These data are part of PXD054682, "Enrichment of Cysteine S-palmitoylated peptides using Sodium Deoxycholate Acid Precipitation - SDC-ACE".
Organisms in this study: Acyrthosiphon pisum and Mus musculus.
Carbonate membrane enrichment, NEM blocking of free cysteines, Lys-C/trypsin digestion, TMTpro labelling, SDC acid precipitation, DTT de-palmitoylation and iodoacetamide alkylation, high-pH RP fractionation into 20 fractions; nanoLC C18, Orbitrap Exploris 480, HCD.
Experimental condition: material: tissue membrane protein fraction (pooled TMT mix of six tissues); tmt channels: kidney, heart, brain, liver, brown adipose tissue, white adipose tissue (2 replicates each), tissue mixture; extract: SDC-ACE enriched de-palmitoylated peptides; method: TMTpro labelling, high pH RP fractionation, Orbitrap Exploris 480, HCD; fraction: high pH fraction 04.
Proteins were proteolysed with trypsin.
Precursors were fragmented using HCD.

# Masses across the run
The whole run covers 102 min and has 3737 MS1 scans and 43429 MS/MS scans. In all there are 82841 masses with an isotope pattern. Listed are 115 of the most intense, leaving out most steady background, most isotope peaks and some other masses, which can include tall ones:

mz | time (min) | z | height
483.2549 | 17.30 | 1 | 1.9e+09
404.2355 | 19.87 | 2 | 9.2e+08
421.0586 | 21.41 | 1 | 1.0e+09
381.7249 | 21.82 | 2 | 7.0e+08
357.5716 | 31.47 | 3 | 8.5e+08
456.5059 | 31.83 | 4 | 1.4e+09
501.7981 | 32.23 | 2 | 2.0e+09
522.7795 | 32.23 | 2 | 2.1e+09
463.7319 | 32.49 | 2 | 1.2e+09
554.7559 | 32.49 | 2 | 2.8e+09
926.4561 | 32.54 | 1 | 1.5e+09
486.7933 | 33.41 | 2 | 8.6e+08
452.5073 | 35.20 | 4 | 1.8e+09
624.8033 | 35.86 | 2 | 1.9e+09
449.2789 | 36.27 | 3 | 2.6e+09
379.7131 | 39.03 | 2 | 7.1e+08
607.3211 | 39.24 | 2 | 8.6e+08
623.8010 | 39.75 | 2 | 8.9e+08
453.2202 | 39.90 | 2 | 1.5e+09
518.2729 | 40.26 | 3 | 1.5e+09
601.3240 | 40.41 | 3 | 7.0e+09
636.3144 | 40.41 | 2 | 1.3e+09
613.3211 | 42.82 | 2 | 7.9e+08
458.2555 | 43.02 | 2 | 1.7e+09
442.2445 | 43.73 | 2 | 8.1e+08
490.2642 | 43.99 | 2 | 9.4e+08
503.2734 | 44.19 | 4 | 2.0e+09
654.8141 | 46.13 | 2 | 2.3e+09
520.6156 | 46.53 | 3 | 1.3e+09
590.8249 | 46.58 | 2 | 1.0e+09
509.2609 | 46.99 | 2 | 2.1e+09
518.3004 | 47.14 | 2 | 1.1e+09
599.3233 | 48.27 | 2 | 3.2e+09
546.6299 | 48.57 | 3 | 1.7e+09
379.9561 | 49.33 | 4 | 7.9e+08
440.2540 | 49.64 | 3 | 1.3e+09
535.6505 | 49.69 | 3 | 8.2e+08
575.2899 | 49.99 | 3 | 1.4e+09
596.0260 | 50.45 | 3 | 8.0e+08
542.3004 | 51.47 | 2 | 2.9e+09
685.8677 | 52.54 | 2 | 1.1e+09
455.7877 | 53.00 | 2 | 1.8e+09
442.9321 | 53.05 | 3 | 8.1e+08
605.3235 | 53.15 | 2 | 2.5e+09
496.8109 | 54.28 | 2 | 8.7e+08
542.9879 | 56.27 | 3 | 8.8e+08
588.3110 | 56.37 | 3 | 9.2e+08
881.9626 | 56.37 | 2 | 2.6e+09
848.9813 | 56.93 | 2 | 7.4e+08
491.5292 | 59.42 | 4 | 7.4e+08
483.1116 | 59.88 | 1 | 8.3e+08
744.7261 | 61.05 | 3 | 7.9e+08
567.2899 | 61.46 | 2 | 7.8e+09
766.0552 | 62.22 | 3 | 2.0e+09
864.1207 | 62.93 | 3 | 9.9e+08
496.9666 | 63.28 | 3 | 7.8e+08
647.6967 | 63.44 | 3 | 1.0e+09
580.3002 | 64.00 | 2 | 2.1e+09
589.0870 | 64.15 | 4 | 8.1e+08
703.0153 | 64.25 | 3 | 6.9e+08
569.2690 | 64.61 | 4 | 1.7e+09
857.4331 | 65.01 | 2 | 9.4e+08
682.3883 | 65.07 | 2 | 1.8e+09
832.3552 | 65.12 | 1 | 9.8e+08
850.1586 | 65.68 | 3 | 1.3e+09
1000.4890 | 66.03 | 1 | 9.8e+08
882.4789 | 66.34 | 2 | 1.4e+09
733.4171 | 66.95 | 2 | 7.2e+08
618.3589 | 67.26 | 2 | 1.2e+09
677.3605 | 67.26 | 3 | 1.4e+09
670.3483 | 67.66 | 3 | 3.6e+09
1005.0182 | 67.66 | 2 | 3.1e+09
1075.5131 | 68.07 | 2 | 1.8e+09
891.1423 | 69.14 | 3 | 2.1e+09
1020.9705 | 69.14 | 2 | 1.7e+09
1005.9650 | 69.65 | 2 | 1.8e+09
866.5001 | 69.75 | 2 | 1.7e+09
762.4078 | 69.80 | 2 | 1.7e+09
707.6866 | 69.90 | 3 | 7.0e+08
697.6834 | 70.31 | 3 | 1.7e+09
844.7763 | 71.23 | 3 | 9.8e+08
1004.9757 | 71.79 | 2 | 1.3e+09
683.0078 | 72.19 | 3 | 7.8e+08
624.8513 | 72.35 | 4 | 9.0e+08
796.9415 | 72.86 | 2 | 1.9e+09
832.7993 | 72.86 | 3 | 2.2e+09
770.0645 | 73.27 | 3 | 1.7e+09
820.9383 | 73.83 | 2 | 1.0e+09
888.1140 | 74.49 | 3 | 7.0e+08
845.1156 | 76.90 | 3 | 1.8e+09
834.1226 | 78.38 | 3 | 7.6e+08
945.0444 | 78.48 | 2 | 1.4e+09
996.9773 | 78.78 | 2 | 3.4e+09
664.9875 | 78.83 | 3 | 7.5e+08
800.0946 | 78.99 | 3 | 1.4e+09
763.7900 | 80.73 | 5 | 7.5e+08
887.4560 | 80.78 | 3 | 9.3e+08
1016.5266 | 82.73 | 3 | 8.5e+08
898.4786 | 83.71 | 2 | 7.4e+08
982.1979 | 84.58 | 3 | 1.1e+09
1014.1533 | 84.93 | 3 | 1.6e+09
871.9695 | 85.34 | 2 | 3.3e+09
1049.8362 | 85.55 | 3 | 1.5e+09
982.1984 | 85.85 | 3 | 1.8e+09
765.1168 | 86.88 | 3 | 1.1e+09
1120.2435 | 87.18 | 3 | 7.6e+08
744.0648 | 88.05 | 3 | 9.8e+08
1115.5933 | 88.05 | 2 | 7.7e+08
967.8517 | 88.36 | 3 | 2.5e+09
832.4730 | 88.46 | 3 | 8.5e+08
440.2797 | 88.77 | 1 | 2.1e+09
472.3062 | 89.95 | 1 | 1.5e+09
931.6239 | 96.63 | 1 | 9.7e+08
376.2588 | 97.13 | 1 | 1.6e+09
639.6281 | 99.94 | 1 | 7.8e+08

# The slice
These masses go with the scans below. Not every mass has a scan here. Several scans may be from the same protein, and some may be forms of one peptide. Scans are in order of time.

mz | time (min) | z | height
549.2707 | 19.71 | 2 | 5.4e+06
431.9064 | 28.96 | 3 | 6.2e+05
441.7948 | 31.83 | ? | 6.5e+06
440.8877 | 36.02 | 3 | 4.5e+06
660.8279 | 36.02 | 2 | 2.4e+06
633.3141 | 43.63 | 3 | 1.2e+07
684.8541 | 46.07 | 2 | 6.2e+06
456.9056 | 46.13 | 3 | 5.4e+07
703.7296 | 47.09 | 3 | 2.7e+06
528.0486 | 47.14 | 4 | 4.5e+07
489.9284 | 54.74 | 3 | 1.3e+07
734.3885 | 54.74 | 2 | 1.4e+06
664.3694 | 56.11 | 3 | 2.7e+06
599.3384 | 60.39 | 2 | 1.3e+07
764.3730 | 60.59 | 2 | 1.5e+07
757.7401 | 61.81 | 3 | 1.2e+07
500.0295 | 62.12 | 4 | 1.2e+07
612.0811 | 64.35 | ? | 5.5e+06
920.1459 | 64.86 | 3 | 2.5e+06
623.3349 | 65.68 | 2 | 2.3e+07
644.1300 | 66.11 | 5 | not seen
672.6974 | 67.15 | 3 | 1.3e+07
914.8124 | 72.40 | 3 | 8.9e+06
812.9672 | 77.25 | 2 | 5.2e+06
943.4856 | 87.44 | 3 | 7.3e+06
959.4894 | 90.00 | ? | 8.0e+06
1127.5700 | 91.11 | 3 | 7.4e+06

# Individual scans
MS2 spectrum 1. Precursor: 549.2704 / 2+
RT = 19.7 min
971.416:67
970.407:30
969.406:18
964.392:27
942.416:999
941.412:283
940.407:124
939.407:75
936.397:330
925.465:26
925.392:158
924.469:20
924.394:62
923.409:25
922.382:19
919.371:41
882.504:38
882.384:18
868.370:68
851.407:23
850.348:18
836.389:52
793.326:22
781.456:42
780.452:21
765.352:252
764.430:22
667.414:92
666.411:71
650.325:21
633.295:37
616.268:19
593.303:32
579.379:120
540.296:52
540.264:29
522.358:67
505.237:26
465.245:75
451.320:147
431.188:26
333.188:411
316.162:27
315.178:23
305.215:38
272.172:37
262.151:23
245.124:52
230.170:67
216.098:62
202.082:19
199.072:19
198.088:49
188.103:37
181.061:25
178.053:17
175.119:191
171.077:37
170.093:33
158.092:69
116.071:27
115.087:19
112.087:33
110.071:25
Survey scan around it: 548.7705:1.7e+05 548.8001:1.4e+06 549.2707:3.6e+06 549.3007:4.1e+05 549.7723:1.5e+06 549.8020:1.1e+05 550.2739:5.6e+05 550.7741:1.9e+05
Fragment assignments: y3 = 333.188, b4 = 765.352, y1 = 175.119, b1 = 465.245, y1-NH3 = 158.092, y4-NH3^2+ = 216.098, b5 = 836.389, y2-NH3 = 245.124, whole tag = 305.215, y6 = 633.295, Imm-R-NH3 = 112.087, b2 = 593.303, parent-H2O^2+ = 540.264, y3-NH3 = 316.162, y4-NH3 = 431.188, y5 = 505.237, y2 = 262.151, y3-H2O = 315.178, b3 = 650.325, y6-NH3 = 616.268
ID: (tmtpro)-C(cam)QGDASR (prob. 0.99)
From: Golgi apparatus protein 1 (Glg1, Q61543)

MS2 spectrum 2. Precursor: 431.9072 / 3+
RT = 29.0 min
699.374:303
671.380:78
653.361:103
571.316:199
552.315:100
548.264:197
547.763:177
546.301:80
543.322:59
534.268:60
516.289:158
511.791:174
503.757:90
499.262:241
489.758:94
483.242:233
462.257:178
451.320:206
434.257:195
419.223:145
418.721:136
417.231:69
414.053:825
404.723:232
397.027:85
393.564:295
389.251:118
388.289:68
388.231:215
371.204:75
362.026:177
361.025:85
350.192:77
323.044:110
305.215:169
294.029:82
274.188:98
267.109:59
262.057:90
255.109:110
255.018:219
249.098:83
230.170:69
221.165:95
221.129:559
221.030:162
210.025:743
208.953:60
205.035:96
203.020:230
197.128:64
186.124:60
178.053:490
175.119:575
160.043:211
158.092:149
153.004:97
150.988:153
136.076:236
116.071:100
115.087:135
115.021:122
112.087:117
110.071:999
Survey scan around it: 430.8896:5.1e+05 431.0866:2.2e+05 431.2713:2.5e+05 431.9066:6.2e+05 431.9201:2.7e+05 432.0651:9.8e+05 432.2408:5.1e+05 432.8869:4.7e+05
Fragment assignments: y1 = 175.119, y10^3+ = 393.564, Imm-Y = 136.076, y8^2+ = 462.257, y9^2+ = 511.791, y1-NH3 = 158.092, y3 = 389.251, Imm-R-NH3 = 112.087, b2-NH3 = 255.109, y5 = 653.361, y4 = 552.315, b9^2+ = 503.757, b3 = 371.204, y3-H2O^2+ = 186.124
ID: DRVGGRTYTIR (prob. 0.99)
From: Amine oxidase [flavin-containing] B (Maob, Q8BW75)

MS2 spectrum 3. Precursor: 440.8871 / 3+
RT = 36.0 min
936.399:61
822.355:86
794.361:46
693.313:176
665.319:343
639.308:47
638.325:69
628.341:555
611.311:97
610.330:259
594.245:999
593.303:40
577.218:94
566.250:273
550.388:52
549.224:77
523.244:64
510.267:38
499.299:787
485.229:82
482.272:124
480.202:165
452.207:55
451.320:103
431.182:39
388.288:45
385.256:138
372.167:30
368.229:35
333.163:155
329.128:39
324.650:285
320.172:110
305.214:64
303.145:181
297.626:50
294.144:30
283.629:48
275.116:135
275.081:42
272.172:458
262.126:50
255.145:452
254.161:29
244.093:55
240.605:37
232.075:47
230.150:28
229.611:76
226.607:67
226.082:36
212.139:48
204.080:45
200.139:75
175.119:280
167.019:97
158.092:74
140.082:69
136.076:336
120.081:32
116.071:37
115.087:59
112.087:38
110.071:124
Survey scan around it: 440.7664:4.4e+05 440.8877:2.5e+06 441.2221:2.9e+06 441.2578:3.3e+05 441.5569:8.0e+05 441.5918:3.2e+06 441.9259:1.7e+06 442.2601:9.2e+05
Fragment assignments: b4 = 594.245, y4 = 499.299, y5 = 628.341, y2 = 272.172, y2-NH3 = 255.145, a5 = 665.319, Imm-Y = 136.076, y1 = 175.119, a4 = 566.250, y5-H2O = 610.330, b2-NH3 = 303.145, b5 = 693.313, b3 = 480.202, y3 = 385.256, y4-NH3 = 482.272, b2 = 320.172, y5-NH3 = 611.311, b4-NH3 = 577.218, b6 = 822.355, y1-NH3 = 158.092, b7 = 936.399, internal EN = 244.093, a3 = 452.207, b4^2+ = 297.626, a6 = 794.361, internal C(cam)N = 275.081, internal RC(cam)N = 431.182, Imm-R-NH3 = 112.087, b3^2+ = 240.605, internal EN-H2O = 226.082, y3-NH3 = 368.229, y2-H2O = 254.161
ID: YRC(cam)NVENLPR (prob. 0.99)
From: Golgi apparatus protein 1 (Glg1, Q61543)

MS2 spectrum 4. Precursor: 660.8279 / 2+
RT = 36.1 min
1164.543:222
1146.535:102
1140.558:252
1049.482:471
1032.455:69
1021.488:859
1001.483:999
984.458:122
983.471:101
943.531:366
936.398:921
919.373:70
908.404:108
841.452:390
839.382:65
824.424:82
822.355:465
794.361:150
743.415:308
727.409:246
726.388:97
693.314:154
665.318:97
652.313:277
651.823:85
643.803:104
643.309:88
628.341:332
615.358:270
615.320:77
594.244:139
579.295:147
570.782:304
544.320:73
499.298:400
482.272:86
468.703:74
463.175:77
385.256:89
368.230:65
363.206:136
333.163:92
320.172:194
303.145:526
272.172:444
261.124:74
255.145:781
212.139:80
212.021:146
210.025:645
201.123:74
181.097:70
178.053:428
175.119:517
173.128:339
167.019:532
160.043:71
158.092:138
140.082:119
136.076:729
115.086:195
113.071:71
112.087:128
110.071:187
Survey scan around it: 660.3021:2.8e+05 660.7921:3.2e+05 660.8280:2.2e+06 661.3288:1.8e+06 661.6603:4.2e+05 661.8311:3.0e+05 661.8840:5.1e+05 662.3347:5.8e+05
Same neutral mass as scan 3, in a different charge state and at about the same time. Shared peaks include that scan's b5, b6, b7, y1, y2, y3, y4 and y5.
Fragment assignments: y8 = 1001.483, b7 = 936.398, a8 = 1021.488, y2-NH3 = 255.145, Imm-Y = 136.076, b2-NH3 = 303.145, y1 = 175.119, b8 = 1049.482, b6 = 822.355, y2 = 272.172, y4 = 499.298, y7 = 841.452, y5 = 628.341, y9-NH3^2+ = 570.782, parent-NH3^2+ = 652.313, y9-NH3 = 1140.558, y6 = 727.409, b2 = 320.172, b5 = 693.314, a6 = 794.361, y9^2+ = 579.295, b4 = 594.244, y1-NH3 = 158.092, Imm-R-NH3 = 112.087, y8-NH3 = 984.458, a7 = 908.404, b9 = 1146.535, y8-H2O = 983.471, a5 = 665.318, y3 = 385.256, y4-NH3 = 482.272, parent-H2O^2+ = 651.823, y7-NH3 = 824.424, b3-NH3 = 463.175, b7^2+ = 468.703, b7-NH3 = 919.373, b8-NH3 = 1032.455, y3-NH3 = 368.230
ID: YRC(cam)NVENLPR (prob. 0.99)
From: Golgi apparatus protein 1 (Glg1, Q61543)

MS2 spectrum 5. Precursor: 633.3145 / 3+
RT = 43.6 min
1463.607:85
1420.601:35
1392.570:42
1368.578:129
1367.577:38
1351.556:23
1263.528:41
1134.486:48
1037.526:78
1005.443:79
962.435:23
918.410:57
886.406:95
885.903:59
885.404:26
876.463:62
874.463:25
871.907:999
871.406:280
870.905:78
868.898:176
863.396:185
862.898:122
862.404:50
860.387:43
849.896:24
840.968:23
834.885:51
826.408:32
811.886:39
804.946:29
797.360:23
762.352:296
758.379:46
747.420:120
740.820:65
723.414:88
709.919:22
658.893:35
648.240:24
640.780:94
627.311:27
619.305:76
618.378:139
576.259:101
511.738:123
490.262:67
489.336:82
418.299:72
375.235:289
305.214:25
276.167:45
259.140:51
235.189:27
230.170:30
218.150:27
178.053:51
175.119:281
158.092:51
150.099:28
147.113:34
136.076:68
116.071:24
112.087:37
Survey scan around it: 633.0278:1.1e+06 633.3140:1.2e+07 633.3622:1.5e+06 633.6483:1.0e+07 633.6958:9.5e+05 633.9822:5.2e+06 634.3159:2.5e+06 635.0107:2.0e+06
Fragment assignments: b10^2+ = 762.352, y3 = 375.235, y1 = 175.119, b3 = 618.378, y8^2+ = 511.738, b4 = 747.420, y9^2+ = 576.259, y10^2+ = 640.780, y12-NH3 = 1463.607, b2 = 489.336, y8-NH3 = 1005.443, y5 = 619.305, b1 = 418.299, y4 = 490.262, y12^2+ = 740.820, b5 = 876.463, y7-NH3 = 918.410, y1-NH3 = 158.092, y2-NH3 = 259.140, b12^2+ = 862.404, y9-NH3 = 1134.486, y6-NH3 = 758.379, y2 = 276.167, y11-NH3 = 1392.570, y10-NH3 = 1263.528, b11^2+ = 811.886, Imm-R-NH3 = 112.087, parent-H2O^3+ = 627.311, whole tag = 305.214
ID: (tmtpro)-LAEEESC(cam)REDVTR (prob. 0.99)
From: Golgi apparatus protein 1 (Glg1, Q61543)

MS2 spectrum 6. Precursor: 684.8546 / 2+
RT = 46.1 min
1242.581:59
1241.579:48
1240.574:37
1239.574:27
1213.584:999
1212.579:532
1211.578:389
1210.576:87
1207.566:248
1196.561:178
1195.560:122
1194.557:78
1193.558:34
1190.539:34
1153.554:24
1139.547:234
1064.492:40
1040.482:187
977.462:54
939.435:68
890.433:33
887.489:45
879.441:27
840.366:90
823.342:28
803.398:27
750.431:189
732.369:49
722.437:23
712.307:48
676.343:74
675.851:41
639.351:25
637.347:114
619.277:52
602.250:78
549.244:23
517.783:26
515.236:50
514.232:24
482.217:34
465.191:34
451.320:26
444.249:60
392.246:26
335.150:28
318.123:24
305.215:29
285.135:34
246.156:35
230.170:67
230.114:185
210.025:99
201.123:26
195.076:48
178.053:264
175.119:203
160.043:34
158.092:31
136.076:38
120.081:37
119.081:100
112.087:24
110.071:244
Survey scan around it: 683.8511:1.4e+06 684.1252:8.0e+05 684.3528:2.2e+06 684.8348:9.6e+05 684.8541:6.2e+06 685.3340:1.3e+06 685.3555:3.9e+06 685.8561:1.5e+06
Fragment assignments: Imm-H = 110.071, y1 = 175.119, b5 = 750.431, b4 = 637.347, y4-NH3 = 602.250, parent-NH3^2+ = 676.343, b6^2+ = 444.249, y8 = 977.462, y4 = 619.277, b6 = 887.489, parent-H2O^2+ = 675.851, Imm-F = 120.081, y3-NH3 = 465.191, y3 = 482.217, y7 = 890.433, y1-NH3 = 158.092, whole tag = 305.215, y2 = 335.150, y6 = 803.398, b7^2+ = 517.783, b1 = 392.246, Imm-R-NH3 = 112.087, y2-NH3 = 318.123, a5 = 722.437
ID: (tmtpro)-SSSALHFC(cam)R (prob. 0.99)
From: Corrinoid adenosyltransferase MMAB (Mmab, Q9D273)

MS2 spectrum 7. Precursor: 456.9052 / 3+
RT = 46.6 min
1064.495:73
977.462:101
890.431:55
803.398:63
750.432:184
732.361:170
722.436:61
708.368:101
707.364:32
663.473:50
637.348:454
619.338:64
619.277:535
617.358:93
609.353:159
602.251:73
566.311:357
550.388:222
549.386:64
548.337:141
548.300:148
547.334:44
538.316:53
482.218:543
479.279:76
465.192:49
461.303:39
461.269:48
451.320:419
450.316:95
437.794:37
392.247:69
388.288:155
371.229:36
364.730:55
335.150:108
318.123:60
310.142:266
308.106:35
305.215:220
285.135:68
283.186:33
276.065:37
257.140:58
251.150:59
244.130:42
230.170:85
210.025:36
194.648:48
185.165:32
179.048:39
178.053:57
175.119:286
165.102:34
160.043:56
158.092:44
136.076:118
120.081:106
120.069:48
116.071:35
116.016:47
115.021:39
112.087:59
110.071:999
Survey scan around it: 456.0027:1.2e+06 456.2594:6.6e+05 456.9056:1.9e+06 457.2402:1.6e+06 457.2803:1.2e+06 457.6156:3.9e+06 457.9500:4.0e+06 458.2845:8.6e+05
The same neutral mass as scan 6, at another charge and at about the same time. Shared peaks include scan 6's b5, y1, y2, y3, y4, y6, y7 and y8.
Fragment assignments: Imm-H = 110.071, y3 = 482.218, y4 = 619.277, b4 = 637.348, b3 = 566.311, y1 = 175.119, y4^2+ = 310.142, whole tag = 305.215, b5 = 750.432, y5 = 732.361, a4 = 609.353, b3-H2O = 548.300, y2 = 335.150, Imm-F = 120.081, y8 = 977.462, b2 = 479.279, y4-NH3 = 602.251, b1 = 392.247, internal HF = 285.135, b4-H2O = 619.338, y6 = 803.398, a5 = 722.436, y2-NH3 = 318.123, internal LH = 251.150, Imm-R-NH3 = 112.087, internal HF-CO = 257.140, y7 = 890.431, a3 = 538.316, y3-NH3 = 465.192, b2-H2O = 461.269, y1-NH3 = 158.092, internal FC(cam) = 308.106
ID: (tmtpro)-SSSALHFC(cam)R (prob. 0.99)
From: Corrinoid adenosyltransferase MMAB (Mmab, Q9D273)

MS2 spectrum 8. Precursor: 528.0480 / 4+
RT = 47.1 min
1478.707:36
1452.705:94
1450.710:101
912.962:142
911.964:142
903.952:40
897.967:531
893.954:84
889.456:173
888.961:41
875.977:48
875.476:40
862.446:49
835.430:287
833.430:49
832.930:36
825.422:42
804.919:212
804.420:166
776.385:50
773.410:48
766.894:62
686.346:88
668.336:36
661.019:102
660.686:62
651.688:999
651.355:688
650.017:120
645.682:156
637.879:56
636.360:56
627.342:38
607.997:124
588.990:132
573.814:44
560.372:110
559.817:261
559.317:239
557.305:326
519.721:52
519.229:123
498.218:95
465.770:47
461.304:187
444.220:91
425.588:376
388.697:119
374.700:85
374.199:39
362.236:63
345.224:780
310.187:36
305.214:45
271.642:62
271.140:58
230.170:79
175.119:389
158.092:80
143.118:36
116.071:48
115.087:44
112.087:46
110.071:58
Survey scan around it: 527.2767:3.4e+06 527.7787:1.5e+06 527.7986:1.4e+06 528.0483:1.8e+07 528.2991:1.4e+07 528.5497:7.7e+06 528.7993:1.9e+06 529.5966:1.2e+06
Fragment assignments: y3 = 345.224, y1 = 175.119, y8^3+ = 425.588, y5 = 557.305, b5 = 835.430, b2 = 461.304, b10^3+ = 588.990, b11^3+ = 607.997, b3 = 560.372, y6 = 686.346, y1-NH3 = 158.092, b1 = 362.236, y10-NH3^2+ = 766.894, y8^2+ = 637.879, Imm-R-NH3 = 112.087, whole tag = 305.214, y7-NH3 = 825.422, y6-H2O = 668.336
ID: (tmtpro)-GVVC(cam)DK(tmtpro)REPDGIR (prob. 0.99)
From: Kynureninase (Kynu, Q9CXF0)

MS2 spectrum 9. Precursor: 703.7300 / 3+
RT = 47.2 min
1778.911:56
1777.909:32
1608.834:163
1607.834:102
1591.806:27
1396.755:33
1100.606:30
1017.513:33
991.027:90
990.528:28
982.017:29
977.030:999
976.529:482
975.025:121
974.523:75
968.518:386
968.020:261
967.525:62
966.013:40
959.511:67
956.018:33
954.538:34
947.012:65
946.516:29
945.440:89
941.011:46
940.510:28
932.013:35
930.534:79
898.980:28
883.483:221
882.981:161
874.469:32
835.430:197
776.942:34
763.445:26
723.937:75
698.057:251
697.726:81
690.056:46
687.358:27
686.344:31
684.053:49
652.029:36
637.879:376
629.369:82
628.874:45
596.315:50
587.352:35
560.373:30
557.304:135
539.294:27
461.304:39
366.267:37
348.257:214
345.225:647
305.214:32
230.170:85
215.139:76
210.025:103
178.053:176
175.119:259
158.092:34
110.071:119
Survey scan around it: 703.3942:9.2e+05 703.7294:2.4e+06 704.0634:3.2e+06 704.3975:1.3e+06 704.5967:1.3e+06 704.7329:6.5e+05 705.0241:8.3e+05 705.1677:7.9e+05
Same neutral mass as scan 8, at another charge and at about the same time. The peaks in common include that scan's b2, b3, b5, y1, y3, y5, y6 and y8^2+.
Fragment assignments: y3 = 345.225, y8^2+ = 637.879, y1 = 175.119, parent-NH3^3+ = 698.057, b10^2+ 13C = 883.483, b5 = 835.430, b10^2+ = 882.981, y5 = 557.304, y8-NH3^2+ = 629.369, parent-H2O^3+ = 697.726, y8-H2O^2+ = 628.874, b2 = 461.304, y1-NH3 = 158.092, b8^2+ = 776.942, whole tag = 305.214, y12^2+ = 874.469, y6 = 686.344, b3 = 560.373, y5-H2O = 539.294
ID: (tmtpro)-GVVC(cam)DK(tmtpro)REPDGIR (prob. 0.99)
From: Kynureninase (Kynu, Q9CXF0)

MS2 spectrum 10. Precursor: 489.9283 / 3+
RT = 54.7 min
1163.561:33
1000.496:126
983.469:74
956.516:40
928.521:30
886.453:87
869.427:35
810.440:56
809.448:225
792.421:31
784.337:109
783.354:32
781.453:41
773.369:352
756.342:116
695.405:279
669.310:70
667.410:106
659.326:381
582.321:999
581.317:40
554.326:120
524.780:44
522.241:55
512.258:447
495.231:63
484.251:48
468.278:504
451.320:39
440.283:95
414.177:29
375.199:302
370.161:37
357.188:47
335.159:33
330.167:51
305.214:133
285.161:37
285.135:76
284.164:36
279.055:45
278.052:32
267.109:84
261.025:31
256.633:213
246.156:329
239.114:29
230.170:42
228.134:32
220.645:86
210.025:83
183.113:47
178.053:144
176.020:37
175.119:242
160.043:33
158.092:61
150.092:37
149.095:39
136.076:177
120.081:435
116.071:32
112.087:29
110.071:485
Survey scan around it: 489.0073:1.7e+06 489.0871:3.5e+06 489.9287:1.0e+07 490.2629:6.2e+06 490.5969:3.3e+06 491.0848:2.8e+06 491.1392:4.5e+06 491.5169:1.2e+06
Fragment assignments: b2 = 582.321, b1 = 468.278, Imm-H = 110.071, y4 = 512.258, Imm-F = 120.081, y5 = 659.326, y6 = 773.369, y2 = 246.156, y3 = 375.199, b3 = 695.405, y1 = 175.119, b4 = 809.448, y4^2+ = 256.633, Imm-Y = 136.076, whole tag = 305.214, y8 = 1000.496, a2 = 554.326, y6-NH3 = 756.342, a3 = 667.410, a1 = 440.283, y7 = 886.453, internal HE = 267.109, internal FH = 285.135, y8-NH3 = 983.469, y4-NH3 = 495.231, y1-NH3 = 158.092, y5^2+ = 330.167, parent-NH3^3+ = 484.251, y3-H2O = 357.188, a4 = 781.453, b5 = 956.516, y7-NH3 = 869.427, internal NL = 228.134, b4-NH3 = 792.421, a5 = 928.521, Imm-R-NH3 = 112.087, internal HE-CO = 239.114, internal FHE = 414.177
ID: (tmtpro)-YNLNFHEAR (prob. 0.99)
From: Hyaluronan and proteoglycan link protein 1 (Hapln1, Q9QUP5)

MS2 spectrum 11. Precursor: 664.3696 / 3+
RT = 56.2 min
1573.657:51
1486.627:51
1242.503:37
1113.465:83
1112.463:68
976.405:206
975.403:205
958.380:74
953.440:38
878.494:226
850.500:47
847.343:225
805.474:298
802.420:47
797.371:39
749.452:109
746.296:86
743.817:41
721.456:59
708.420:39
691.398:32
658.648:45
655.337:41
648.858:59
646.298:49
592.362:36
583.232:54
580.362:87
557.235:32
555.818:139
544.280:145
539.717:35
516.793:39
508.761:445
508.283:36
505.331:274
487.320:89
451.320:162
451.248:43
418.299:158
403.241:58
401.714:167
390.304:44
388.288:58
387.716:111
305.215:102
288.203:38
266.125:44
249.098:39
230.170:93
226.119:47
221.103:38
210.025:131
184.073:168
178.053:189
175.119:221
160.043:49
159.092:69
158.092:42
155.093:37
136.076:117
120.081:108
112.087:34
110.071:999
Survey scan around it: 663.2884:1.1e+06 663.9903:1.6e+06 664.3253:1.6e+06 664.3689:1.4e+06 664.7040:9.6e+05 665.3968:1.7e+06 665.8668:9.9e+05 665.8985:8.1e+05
Fragment assignments: Imm-H = 110.071, b6^2+ = 508.761, y4 = 805.474, b2 = 505.331, b4^2+ = 401.714, y1 = 451.320, b1 = 418.299, b7^2+ = 544.280, whole tag = 305.215, b2-H2O = 487.320, y2 = 580.362, y4^2+ = 403.241, internal PQ = 226.119, b4 = 802.420, a1 = 390.304, b5^2+ = 451.248, y3 = 708.420, y3-NH3 = 691.398
ID: (tmtpro)-LSC(cam)HVDAVPQEK(tmtpro) (prob. 0.99)
From: MAM domain-containing glycosylphosphatidylinositol anchor protein 1 (Mdga1, Q0PMG2)

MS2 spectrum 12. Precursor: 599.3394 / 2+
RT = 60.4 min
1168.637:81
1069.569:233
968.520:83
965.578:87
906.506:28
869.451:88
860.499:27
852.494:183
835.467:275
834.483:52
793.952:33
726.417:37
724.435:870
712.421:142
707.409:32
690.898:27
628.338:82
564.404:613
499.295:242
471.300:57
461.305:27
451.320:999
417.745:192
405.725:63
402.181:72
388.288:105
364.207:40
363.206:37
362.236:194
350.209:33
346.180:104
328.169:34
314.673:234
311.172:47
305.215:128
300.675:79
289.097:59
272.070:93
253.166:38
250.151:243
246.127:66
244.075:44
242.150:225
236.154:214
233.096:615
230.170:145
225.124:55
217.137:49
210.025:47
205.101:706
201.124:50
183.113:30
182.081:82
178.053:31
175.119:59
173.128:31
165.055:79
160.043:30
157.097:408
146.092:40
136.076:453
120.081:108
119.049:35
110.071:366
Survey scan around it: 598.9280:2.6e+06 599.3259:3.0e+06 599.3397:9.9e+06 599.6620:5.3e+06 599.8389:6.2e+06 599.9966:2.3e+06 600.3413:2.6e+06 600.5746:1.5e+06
Fragment assignments: y1 = 451.320, y3 = 724.435, a2 = 205.101, b2 = 233.096, y2 = 564.404, y4-NH3 = 835.467, internal LQ = 242.150, y4 = 852.494, whole tag = 305.215, b3 = 346.180, y5 = 965.578, internal LQC(cam) = 402.181, internal QC(cam) = 289.097, y4-H2O = 834.483, b3-H2O = 328.169, y3-NH3 = 707.409
ID: TMLQC(cam)LK(tmtpro) (prob. 0.99)
From: Golgi apparatus protein 1 (Glg1, Q61543)

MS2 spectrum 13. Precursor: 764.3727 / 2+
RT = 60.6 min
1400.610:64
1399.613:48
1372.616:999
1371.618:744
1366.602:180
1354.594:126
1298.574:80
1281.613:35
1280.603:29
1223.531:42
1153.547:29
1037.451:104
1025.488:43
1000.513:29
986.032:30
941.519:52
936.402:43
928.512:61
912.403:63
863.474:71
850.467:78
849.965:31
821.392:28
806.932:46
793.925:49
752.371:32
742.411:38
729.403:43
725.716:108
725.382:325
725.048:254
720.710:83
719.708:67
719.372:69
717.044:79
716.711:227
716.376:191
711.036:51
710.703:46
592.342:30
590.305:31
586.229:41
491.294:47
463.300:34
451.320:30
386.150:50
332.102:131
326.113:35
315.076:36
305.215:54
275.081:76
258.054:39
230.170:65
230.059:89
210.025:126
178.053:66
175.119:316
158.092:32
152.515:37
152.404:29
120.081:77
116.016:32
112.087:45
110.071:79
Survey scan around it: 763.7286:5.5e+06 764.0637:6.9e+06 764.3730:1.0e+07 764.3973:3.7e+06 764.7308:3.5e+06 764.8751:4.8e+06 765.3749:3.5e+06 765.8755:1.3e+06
Fragment assignments: y1 = 175.119, y8 = 1037.451, b4 = 912.403, whole tag = 305.215, b1 = 491.294, Imm-R-NH3 = 112.087, y7 = 936.402, b5 = 1025.488, a1 = 463.300, y1-NH3 = 158.092, b3 = 752.371, b2 = 592.342, b6 = 1153.547
ID: (tmtpro)-WTC(cam)C(cam)LQAER (prob. 0.90)
From: RasGAP-activating-like protein 1 (Rasal1, Q9Z268)

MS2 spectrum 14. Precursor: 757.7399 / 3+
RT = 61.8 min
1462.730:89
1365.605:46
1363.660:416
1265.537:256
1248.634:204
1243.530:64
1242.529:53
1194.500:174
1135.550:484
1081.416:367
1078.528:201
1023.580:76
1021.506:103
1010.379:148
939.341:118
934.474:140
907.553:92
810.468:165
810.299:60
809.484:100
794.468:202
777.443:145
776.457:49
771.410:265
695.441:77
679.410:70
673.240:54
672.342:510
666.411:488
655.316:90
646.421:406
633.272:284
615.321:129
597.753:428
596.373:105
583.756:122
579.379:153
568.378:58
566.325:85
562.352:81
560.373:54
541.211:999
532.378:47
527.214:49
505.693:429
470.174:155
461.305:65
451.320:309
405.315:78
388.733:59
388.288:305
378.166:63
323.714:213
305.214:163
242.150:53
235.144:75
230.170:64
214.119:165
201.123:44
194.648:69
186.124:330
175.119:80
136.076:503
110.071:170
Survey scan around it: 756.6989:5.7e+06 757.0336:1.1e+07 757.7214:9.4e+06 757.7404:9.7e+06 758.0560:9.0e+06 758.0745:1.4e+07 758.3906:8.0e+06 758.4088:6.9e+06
Fragment assignments: y6 = 672.342, Imm-Y = 136.076, y11 = 1135.550, y13 = 1363.660, b3 = 646.421, a2 = 186.124, y7 = 771.410, b3^2+ = 323.714, y12 = 1248.634, y10 = 1078.528, b2 = 214.119, internal K(tmtpro)YVD = 810.468, whole tag = 305.214, y8 = 934.474, y5 = 615.321, y9 = 1021.506, b4 = 809.484, y6-NH3 = 655.316, y14 = 1462.730, y1 = 175.119, internal VK(tmtpro)Y = 695.441, b6 = 1023.580, internal YVD = 378.166
ID: NVK(tmtpro)YVDLGGSYVGPTQNR (prob. 0.99)
From: Amine oxidase [flavin-containing] B (Maob, Q8BW75)

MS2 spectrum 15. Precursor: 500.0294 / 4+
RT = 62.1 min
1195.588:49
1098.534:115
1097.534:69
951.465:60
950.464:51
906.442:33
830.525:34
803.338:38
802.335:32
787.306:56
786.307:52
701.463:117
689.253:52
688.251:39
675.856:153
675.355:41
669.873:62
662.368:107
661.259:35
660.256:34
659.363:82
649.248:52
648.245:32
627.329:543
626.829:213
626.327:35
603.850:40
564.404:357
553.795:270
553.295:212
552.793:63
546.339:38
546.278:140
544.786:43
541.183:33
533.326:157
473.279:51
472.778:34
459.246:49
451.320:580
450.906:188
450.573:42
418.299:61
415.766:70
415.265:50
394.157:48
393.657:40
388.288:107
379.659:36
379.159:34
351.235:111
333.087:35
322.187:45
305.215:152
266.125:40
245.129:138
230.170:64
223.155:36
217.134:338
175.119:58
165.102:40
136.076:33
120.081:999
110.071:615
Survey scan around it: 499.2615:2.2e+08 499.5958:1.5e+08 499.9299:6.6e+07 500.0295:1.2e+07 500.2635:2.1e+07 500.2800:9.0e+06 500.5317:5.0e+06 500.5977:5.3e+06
Fragment assignments: Imm-F = 120.081, Imm-H = 110.071, b2 = 533.326, whole tag = 305.215, y4 = 546.278, b3 = 662.368, y5 = 659.363, b6^2+ = 669.873, b1 = 418.299, y1 = 175.119, y3 = 459.246, y2 = 322.187, y7^2+ = 603.850, y6^2+ = 546.339, b5 = 906.442
ID: (tmtpro)-LDEEDK(tmtpro)LSHFR (prob. 0.99)
From: Kynureninase (Kynu, Q9CXF0)

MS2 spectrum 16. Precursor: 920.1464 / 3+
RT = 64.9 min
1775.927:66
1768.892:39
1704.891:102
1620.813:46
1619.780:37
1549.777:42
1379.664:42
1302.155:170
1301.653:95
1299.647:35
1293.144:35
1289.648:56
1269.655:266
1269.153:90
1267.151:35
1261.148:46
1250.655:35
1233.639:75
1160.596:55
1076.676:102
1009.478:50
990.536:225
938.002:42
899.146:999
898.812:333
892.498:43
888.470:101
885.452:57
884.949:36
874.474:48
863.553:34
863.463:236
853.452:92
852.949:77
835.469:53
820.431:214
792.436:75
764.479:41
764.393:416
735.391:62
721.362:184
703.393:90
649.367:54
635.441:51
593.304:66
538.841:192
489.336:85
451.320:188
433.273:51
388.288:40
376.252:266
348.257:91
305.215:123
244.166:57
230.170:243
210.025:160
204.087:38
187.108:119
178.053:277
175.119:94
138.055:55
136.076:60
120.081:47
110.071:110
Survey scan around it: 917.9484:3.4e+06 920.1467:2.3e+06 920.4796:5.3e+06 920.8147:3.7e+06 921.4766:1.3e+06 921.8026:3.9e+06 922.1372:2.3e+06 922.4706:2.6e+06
Fragment assignments: parent-CH4SO^3+ 13C = 899.146, parent-CH4SO^3+ = 898.812, b1 = 376.252, b7 = 990.536, b5 = 820.431, y7^2+ = 538.841, y1 = 451.320, b4 = 721.362, whole tag = 305.215, y7 = 1076.676, y13-CH4SO = 1704.891, y13-CH4SO^2+ 13C = 853.452, a1 = 348.257, y10-CH4SO^2+ = 703.393, y13-CH4SO^2+ = 852.949, a5 = 792.436, y14-CH4SO = 1775.927, b3 = 593.304, y10^2+ = 735.391, y13^2+ 13C = 885.452, b10 = 1289.648, b2 = 433.273, y3 = 635.441, y4 = 764.479, y13 = 1768.892, y13^2+ = 884.949, y5 = 863.553
ID: (tmtpro)-AGC(cam)QVVAPSDMM(ox)DGRVEAIK(tmtpro) (prob. 0.50) / (tmtpro)-AGC(cam)QVVAPSDM(ox)MDGRVEAIK(tmtpro) (prob. 0.50)
From: Delta-aminolevulinic acid dehydratase (Alad, P10518)

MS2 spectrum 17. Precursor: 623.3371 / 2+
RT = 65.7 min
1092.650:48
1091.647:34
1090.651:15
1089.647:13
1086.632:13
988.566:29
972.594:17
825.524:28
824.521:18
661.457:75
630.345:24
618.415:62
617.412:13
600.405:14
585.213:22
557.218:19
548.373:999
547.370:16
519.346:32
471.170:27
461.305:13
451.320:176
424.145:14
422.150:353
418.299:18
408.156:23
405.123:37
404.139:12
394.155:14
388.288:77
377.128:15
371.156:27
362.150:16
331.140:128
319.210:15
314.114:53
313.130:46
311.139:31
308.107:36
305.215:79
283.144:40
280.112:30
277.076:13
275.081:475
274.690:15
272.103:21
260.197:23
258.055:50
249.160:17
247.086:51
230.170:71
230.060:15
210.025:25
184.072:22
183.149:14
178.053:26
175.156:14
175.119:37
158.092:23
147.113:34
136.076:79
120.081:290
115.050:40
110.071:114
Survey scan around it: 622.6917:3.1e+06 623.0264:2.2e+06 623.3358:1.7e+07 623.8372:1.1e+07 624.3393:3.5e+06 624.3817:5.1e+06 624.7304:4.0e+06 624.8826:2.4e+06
Fragment assignments: y2 = 548.373, b2 = 275.081, b3 = 422.150, Imm-F = 120.081, y1 = 451.320, Imm-Y = 136.076, whole tag = 305.215, y3 = 661.457, a2 = 247.086, b2-NH3 = 258.055, internal FY-CO = 283.144, b3-NH3 = 405.123, internal C(cam)F = 308.107, internal FY = 311.139, internal C(cam)F-CO = 280.112, internal C(cam)FY = 471.170, b4 = 585.213, a4 = 557.218, y4 = 824.521, a3 = 394.155, b3-H2O = 404.139
ID: NC(cam)FYIPK(tmtpro) (prob. 0.98)
From: Kynureninase (Kynu, Q9CXF0)

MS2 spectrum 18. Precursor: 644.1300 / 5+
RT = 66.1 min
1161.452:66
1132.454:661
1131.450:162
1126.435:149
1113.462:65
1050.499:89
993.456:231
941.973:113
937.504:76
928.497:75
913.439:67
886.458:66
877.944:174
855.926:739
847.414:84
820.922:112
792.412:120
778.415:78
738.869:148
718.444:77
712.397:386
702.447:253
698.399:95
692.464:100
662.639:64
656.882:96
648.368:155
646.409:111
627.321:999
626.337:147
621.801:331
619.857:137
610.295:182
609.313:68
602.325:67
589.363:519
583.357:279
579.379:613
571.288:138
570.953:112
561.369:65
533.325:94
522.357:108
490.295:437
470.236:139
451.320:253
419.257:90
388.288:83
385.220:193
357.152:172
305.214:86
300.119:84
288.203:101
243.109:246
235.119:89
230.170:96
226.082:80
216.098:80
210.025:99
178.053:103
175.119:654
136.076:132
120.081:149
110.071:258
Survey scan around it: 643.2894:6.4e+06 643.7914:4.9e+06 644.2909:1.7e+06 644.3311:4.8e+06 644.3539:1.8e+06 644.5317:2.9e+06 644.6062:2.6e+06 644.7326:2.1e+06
Fragment assignments: y14^2+ = 855.926, y1 = 175.119, b3 = 589.363, b2 = 490.295, Imm-H = 110.071, b4 = 702.447, y16^2+ = 993.456, Imm-F = 120.081, y12^2+ = 738.869, y14^3+ 13C = 571.288, Imm-Y = 136.076, y14^3+ = 570.953, b1 = 419.257, whole tag = 305.214, y14-NH3^2+ = 847.414, y15^2+ = 913.439, a3 = 561.369, y16^3+ = 662.639
ID: (tmtpro)-NAVIVDTTIC(cam)DPHYNLAHSSRPFER (prob. 0.90)
From: General transcription factor 3C polypeptide 1 (Gtf3c1, Q8K284)

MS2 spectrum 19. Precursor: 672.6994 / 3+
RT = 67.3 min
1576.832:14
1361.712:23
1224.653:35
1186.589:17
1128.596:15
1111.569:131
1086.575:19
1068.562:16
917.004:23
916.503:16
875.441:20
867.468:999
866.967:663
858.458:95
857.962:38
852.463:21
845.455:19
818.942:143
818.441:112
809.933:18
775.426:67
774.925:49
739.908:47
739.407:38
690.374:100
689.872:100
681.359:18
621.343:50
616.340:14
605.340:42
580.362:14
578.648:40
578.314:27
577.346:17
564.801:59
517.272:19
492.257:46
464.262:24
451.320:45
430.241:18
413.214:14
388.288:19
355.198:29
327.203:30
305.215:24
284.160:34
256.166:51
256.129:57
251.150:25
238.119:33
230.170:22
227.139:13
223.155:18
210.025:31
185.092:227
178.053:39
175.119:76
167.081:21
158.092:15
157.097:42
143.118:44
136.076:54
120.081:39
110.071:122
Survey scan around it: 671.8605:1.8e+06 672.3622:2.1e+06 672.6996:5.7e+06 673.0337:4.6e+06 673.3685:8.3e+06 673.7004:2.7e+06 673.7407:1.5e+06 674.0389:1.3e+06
Fragment assignments: y16^2+ 13C = 867.468, y16^2+ = 866.967, b2 = 185.092, y15^2+ 13C = 818.942, y10-NH3 = 1111.569, Imm-H = 110.071, y15^2+ = 818.441, y12^2+ 13C = 690.374, y12^2+ = 689.872, y16-NH3^2+ = 858.458, y1 = 175.119, y14^2+ 13C = 775.426, y10^2+ = 564.801, internal PSA = 256.129, a3 = 256.166, y11^2+ = 621.343, y14^2+ = 774.925, y13^2+ 13C = 739.908, internal PSAVH = 492.257, a2 = 157.097, internal PSAVHL = 605.340, y16^3+ 13C = 578.648, y13^2+ = 739.407, y16-H2O^2+ = 857.962, y11-NH3 = 1224.653, b3 = 284.160, internal PSA-H2O = 238.119, internal AVPS = 355.198, y16^3+ = 578.314, internal HL = 251.150, y12-NH3 = 1361.712, y17^2+ 13C = 917.004, b2-H2O = 167.081, y8 = 875.441, y5 = 517.272, y4 = 430.241, y12-NH3^2+ = 681.359, internal HL-CO = 223.155, y15-NH3^2+ = 809.933, y17^2+ = 916.503, y10 = 1128.596, y1-NH3 = 158.092, y6 = 616.340, y4-NH3 = 413.214
ID: (ac)-AAVPSAVHLPRC(cam)VVSPTGR (prob. 0.99)
From: Lysophospholipase-like protein 1 (Lyplal1, Q3UFF7)

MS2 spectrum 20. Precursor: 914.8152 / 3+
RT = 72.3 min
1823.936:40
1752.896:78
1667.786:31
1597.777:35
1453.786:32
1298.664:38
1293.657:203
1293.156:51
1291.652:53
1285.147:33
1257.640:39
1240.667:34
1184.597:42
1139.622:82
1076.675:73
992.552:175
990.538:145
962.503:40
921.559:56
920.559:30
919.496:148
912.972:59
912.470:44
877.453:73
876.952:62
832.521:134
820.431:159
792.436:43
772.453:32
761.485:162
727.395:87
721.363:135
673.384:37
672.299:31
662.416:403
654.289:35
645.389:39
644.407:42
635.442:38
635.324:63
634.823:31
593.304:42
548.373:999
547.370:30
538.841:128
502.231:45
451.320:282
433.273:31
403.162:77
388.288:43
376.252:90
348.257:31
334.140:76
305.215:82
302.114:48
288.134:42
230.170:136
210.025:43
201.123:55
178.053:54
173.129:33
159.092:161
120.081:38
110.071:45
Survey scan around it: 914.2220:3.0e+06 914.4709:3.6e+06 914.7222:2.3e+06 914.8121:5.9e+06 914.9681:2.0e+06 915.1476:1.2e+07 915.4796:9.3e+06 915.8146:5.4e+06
Fragment assignments: y1 = 451.320, b5 = 820.431, b6 = 919.496, b7 = 990.538, b4 = 721.363, y7^2+ = 538.841, b1 = 376.252, y10^2+ = 727.395, whole tag = 305.215, y13 = 1752.896, y7 = 1076.675, y13^2+ 13C = 877.453, y13^2+ = 876.952, y14^2+ 13C = 912.972, y14^2+ = 912.470, a5 = 792.436, b3 = 593.304, y14 = 1823.936, y3 = 635.442, y10 = 1453.786, a1 = 348.257, b2 = 433.273
ID: (tmtpro)-AGC(cam)QVVAPSDMMDGRVEAIK(tmtpro) (prob. 0.99)
From: Delta-aminolevulinic acid dehydratase (Alad, P10518)

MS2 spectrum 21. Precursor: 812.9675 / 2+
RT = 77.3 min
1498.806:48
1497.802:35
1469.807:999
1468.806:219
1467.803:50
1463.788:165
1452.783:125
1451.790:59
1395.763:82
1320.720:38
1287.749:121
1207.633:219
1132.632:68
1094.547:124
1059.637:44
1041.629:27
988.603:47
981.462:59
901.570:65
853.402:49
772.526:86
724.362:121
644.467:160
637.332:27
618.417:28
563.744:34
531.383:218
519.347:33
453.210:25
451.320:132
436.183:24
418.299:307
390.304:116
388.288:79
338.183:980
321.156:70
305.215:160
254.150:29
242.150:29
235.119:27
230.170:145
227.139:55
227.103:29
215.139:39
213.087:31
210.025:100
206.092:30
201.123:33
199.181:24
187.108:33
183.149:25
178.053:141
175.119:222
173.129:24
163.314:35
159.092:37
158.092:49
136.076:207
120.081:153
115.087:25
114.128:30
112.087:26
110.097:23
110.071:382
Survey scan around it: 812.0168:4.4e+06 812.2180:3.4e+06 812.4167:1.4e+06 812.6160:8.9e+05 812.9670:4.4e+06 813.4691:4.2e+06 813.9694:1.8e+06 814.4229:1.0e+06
Fragment assignments: y2 = 338.183, b1 = 418.299, y1 = 175.119, y10 = 1207.633, b2 = 531.383, Imm-Y = 136.076, b3 = 644.467, whole tag = 305.215, y9 = 1094.547, y6 = 724.362, b9 = 1287.749, a1 = 390.304, b4 = 772.526, y2-NH3 = 321.156, b5 = 901.570, y8 = 981.462, y1-NH3 = 158.092, y7 = 853.402, b6 = 988.603, b7 = 1059.637, internal IQ = 242.150, y5 = 637.332, b7-H2O = 1041.629, Imm-R-NH3 = 112.087, y3 = 453.210, y3-NH3 = 436.183
ID: (tmtpro)-IIIQESALDYR (prob. 0.99)
From: Golgi apparatus protein 1 (Glg1, Q61543)

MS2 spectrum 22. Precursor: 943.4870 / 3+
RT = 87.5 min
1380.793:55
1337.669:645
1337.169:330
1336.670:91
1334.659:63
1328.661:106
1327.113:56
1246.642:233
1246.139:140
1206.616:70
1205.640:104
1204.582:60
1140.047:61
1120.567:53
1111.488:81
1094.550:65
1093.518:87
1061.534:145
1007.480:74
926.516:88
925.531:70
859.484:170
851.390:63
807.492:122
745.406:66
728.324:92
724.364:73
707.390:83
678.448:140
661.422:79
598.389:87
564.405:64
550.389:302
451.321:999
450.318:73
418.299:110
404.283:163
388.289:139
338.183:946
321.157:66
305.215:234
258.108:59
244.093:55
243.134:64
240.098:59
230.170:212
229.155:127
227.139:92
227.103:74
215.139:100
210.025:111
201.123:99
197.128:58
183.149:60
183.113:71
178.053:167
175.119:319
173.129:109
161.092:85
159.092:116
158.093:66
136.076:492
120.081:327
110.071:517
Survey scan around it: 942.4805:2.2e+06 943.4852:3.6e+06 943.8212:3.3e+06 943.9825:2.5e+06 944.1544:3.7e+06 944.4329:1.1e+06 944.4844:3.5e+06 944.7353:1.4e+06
Compared with scan 21, the neutral mass is about 1203.52 Da heavier. The peaks in common include scan 21's b1, y1, y2, y6 and y9.
Fragment assignments: y2 = 338.183, Imm-Y = 136.076, y1 = 175.119, whole tag = 305.215, b19^2+ 13C = 1246.642, y14^2+ = 859.484, y17^2+ = 1061.534, b19^2+ = 1246.139, b1 = 418.299, b4 = 707.390, b7 = 1111.488, y6 = 724.364, y2-NH3 = 321.157, y1-NH3 = 158.093, y9 = 1094.550
ID: (tmtpro)-LSSDC(cam)EDQIRIIIQESALDYR (prob. 0.90)
From: Golgi apparatus protein 1 (Glg1, Q61543)

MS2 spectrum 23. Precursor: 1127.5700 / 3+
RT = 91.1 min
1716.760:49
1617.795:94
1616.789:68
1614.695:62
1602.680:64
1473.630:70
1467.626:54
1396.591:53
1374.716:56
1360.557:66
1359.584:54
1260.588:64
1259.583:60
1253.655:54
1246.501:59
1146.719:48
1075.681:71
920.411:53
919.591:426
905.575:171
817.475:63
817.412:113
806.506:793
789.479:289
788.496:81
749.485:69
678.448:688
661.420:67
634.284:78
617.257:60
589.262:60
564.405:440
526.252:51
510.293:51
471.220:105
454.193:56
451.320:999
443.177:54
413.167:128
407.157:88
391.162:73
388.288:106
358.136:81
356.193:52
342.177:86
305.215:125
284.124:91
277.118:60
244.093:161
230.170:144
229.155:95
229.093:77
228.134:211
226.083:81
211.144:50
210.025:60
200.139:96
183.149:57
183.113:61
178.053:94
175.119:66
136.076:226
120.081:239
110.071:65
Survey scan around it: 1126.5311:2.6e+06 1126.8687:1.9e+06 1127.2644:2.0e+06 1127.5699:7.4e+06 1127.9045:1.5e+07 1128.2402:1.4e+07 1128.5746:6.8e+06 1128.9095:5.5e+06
Fragment assignments: y1 = 451.320, y4 = 806.506, y3 = 678.448, y2 = 564.405, y5 = 919.591, y4-NH3 = 789.479, Imm-F = 120.081, Imm-Y = 136.076, b2 = 228.134, internal NE = 244.093, whole tag = 305.215, b4 = 471.220, a2 = 200.139, internal NEY = 407.157, b3 = 342.177, internal NE-H2O = 226.083, internal NNE = 358.136, y4-H2O = 788.496, b5 = 634.284, internal NN = 229.093, internal FEN = 391.162, y3-NH3 = 661.420, internal FE = 277.118, b5-NH3 = 617.257, b4-NH3 = 454.193, internal IQN = 356.193, y7 = 1146.719
ID: LNNEYLELNYREDEYFENIIQNLK(tmtpro) (prob. 0.90)
From: Neprilysin (Mme, Q61391)

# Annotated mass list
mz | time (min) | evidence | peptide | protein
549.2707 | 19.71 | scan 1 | (tmtpro)-C(cam)QGDASR | Glg1
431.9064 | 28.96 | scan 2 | DRVGGRTYTIR | Maob
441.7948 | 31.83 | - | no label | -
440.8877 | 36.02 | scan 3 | YRC(cam)NVENLPR | Glg1
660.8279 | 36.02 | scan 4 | YRC(cam)NVENLPR | Glg1
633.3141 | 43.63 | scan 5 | (tmtpro)-LAEEESC(cam)REDVTR | Glg1
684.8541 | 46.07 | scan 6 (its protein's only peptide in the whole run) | (tmtpro)-SSSALHFC(cam)R | Mmab (rests on one peptide)
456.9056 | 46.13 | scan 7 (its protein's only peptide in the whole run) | (tmtpro)-SSSALHFC(cam)R | Mmab (rests on one peptide)
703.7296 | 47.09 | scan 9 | (tmtpro)-GVVC(cam)DK(tmtpro)REPDGIR | Kynu
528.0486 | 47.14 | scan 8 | (tmtpro)-GVVC(cam)DK(tmtpro)REPDGIR | Kynu
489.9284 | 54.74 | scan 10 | (tmtpro)-YNLNFHEAR | Hapln1
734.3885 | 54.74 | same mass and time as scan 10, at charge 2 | (tmtpro)-YNLNFHEAR | Hapln1
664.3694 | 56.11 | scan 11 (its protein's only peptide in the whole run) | (tmtpro)-LSC(cam)HVDAVPQEK(tmtpro) | Mdga1 (rests on one peptide)
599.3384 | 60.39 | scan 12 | TMLQC(cam)LK(tmtpro) | Glg1
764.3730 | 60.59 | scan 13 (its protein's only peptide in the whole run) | (tmtpro)-WTC(cam)C(cam)LQAER | Rasal1 (rests on one peptide)
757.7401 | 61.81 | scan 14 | NVK(tmtpro)YVDLGGSYVGPTQNR | Maob
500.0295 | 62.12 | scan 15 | (tmtpro)-LDEEDK(tmtpro)LSHFR | Kynu
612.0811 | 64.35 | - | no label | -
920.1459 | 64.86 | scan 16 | (tmtpro)-AGC(cam)QVVAPSDMM(ox)DGRVEAIK(tmtpro) (site uncertain) | Alad
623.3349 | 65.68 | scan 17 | NC(cam)FYIPK(tmtpro) | Kynu
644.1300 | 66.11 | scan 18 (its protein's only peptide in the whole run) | (tmtpro)-NAVIVDTTIC(cam)DPHYNLAHSSRPFER | Gtf3c1 (rests on one peptide)
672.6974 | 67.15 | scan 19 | (ac)-AAVPSAVHLPRC(cam)VVSPTGR | Lyplal1
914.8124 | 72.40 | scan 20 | (tmtpro)-AGC(cam)QVVAPSDMMDGRVEAIK(tmtpro) | Alad
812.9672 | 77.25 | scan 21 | (tmtpro)-IIIQESALDYR | Glg1
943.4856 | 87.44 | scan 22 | (tmtpro)-LSSDC(cam)EDQIRIIIQESALDYR | Glg1
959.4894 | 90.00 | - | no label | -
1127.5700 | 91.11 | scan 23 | LNNEYLELNYREDEYFENIIQNLK(tmtpro) | Mme

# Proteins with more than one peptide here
- Scans 1, 3, 4, 5, 12, 21 and 22: 6 peptides of Golgi apparatus protein 1 (Glg1, Q61543). These scans cover residues 108-120, 379-388, 563-569, 895-901 and 976-996 of its 1175 residues.
- Scans 2 and 14: 2 peptides of Amine oxidase [flavin-containing] B (Maob, Q8BW75). These scans cover residues 37-47 and 50-67 of its 520 residues.
- Scans 8, 9, 15 and 17: 3 peptides of Kynureninase (Kynu, Q9CXF0). These scans cover residues 33-50 and 422-434 of its 464 residues.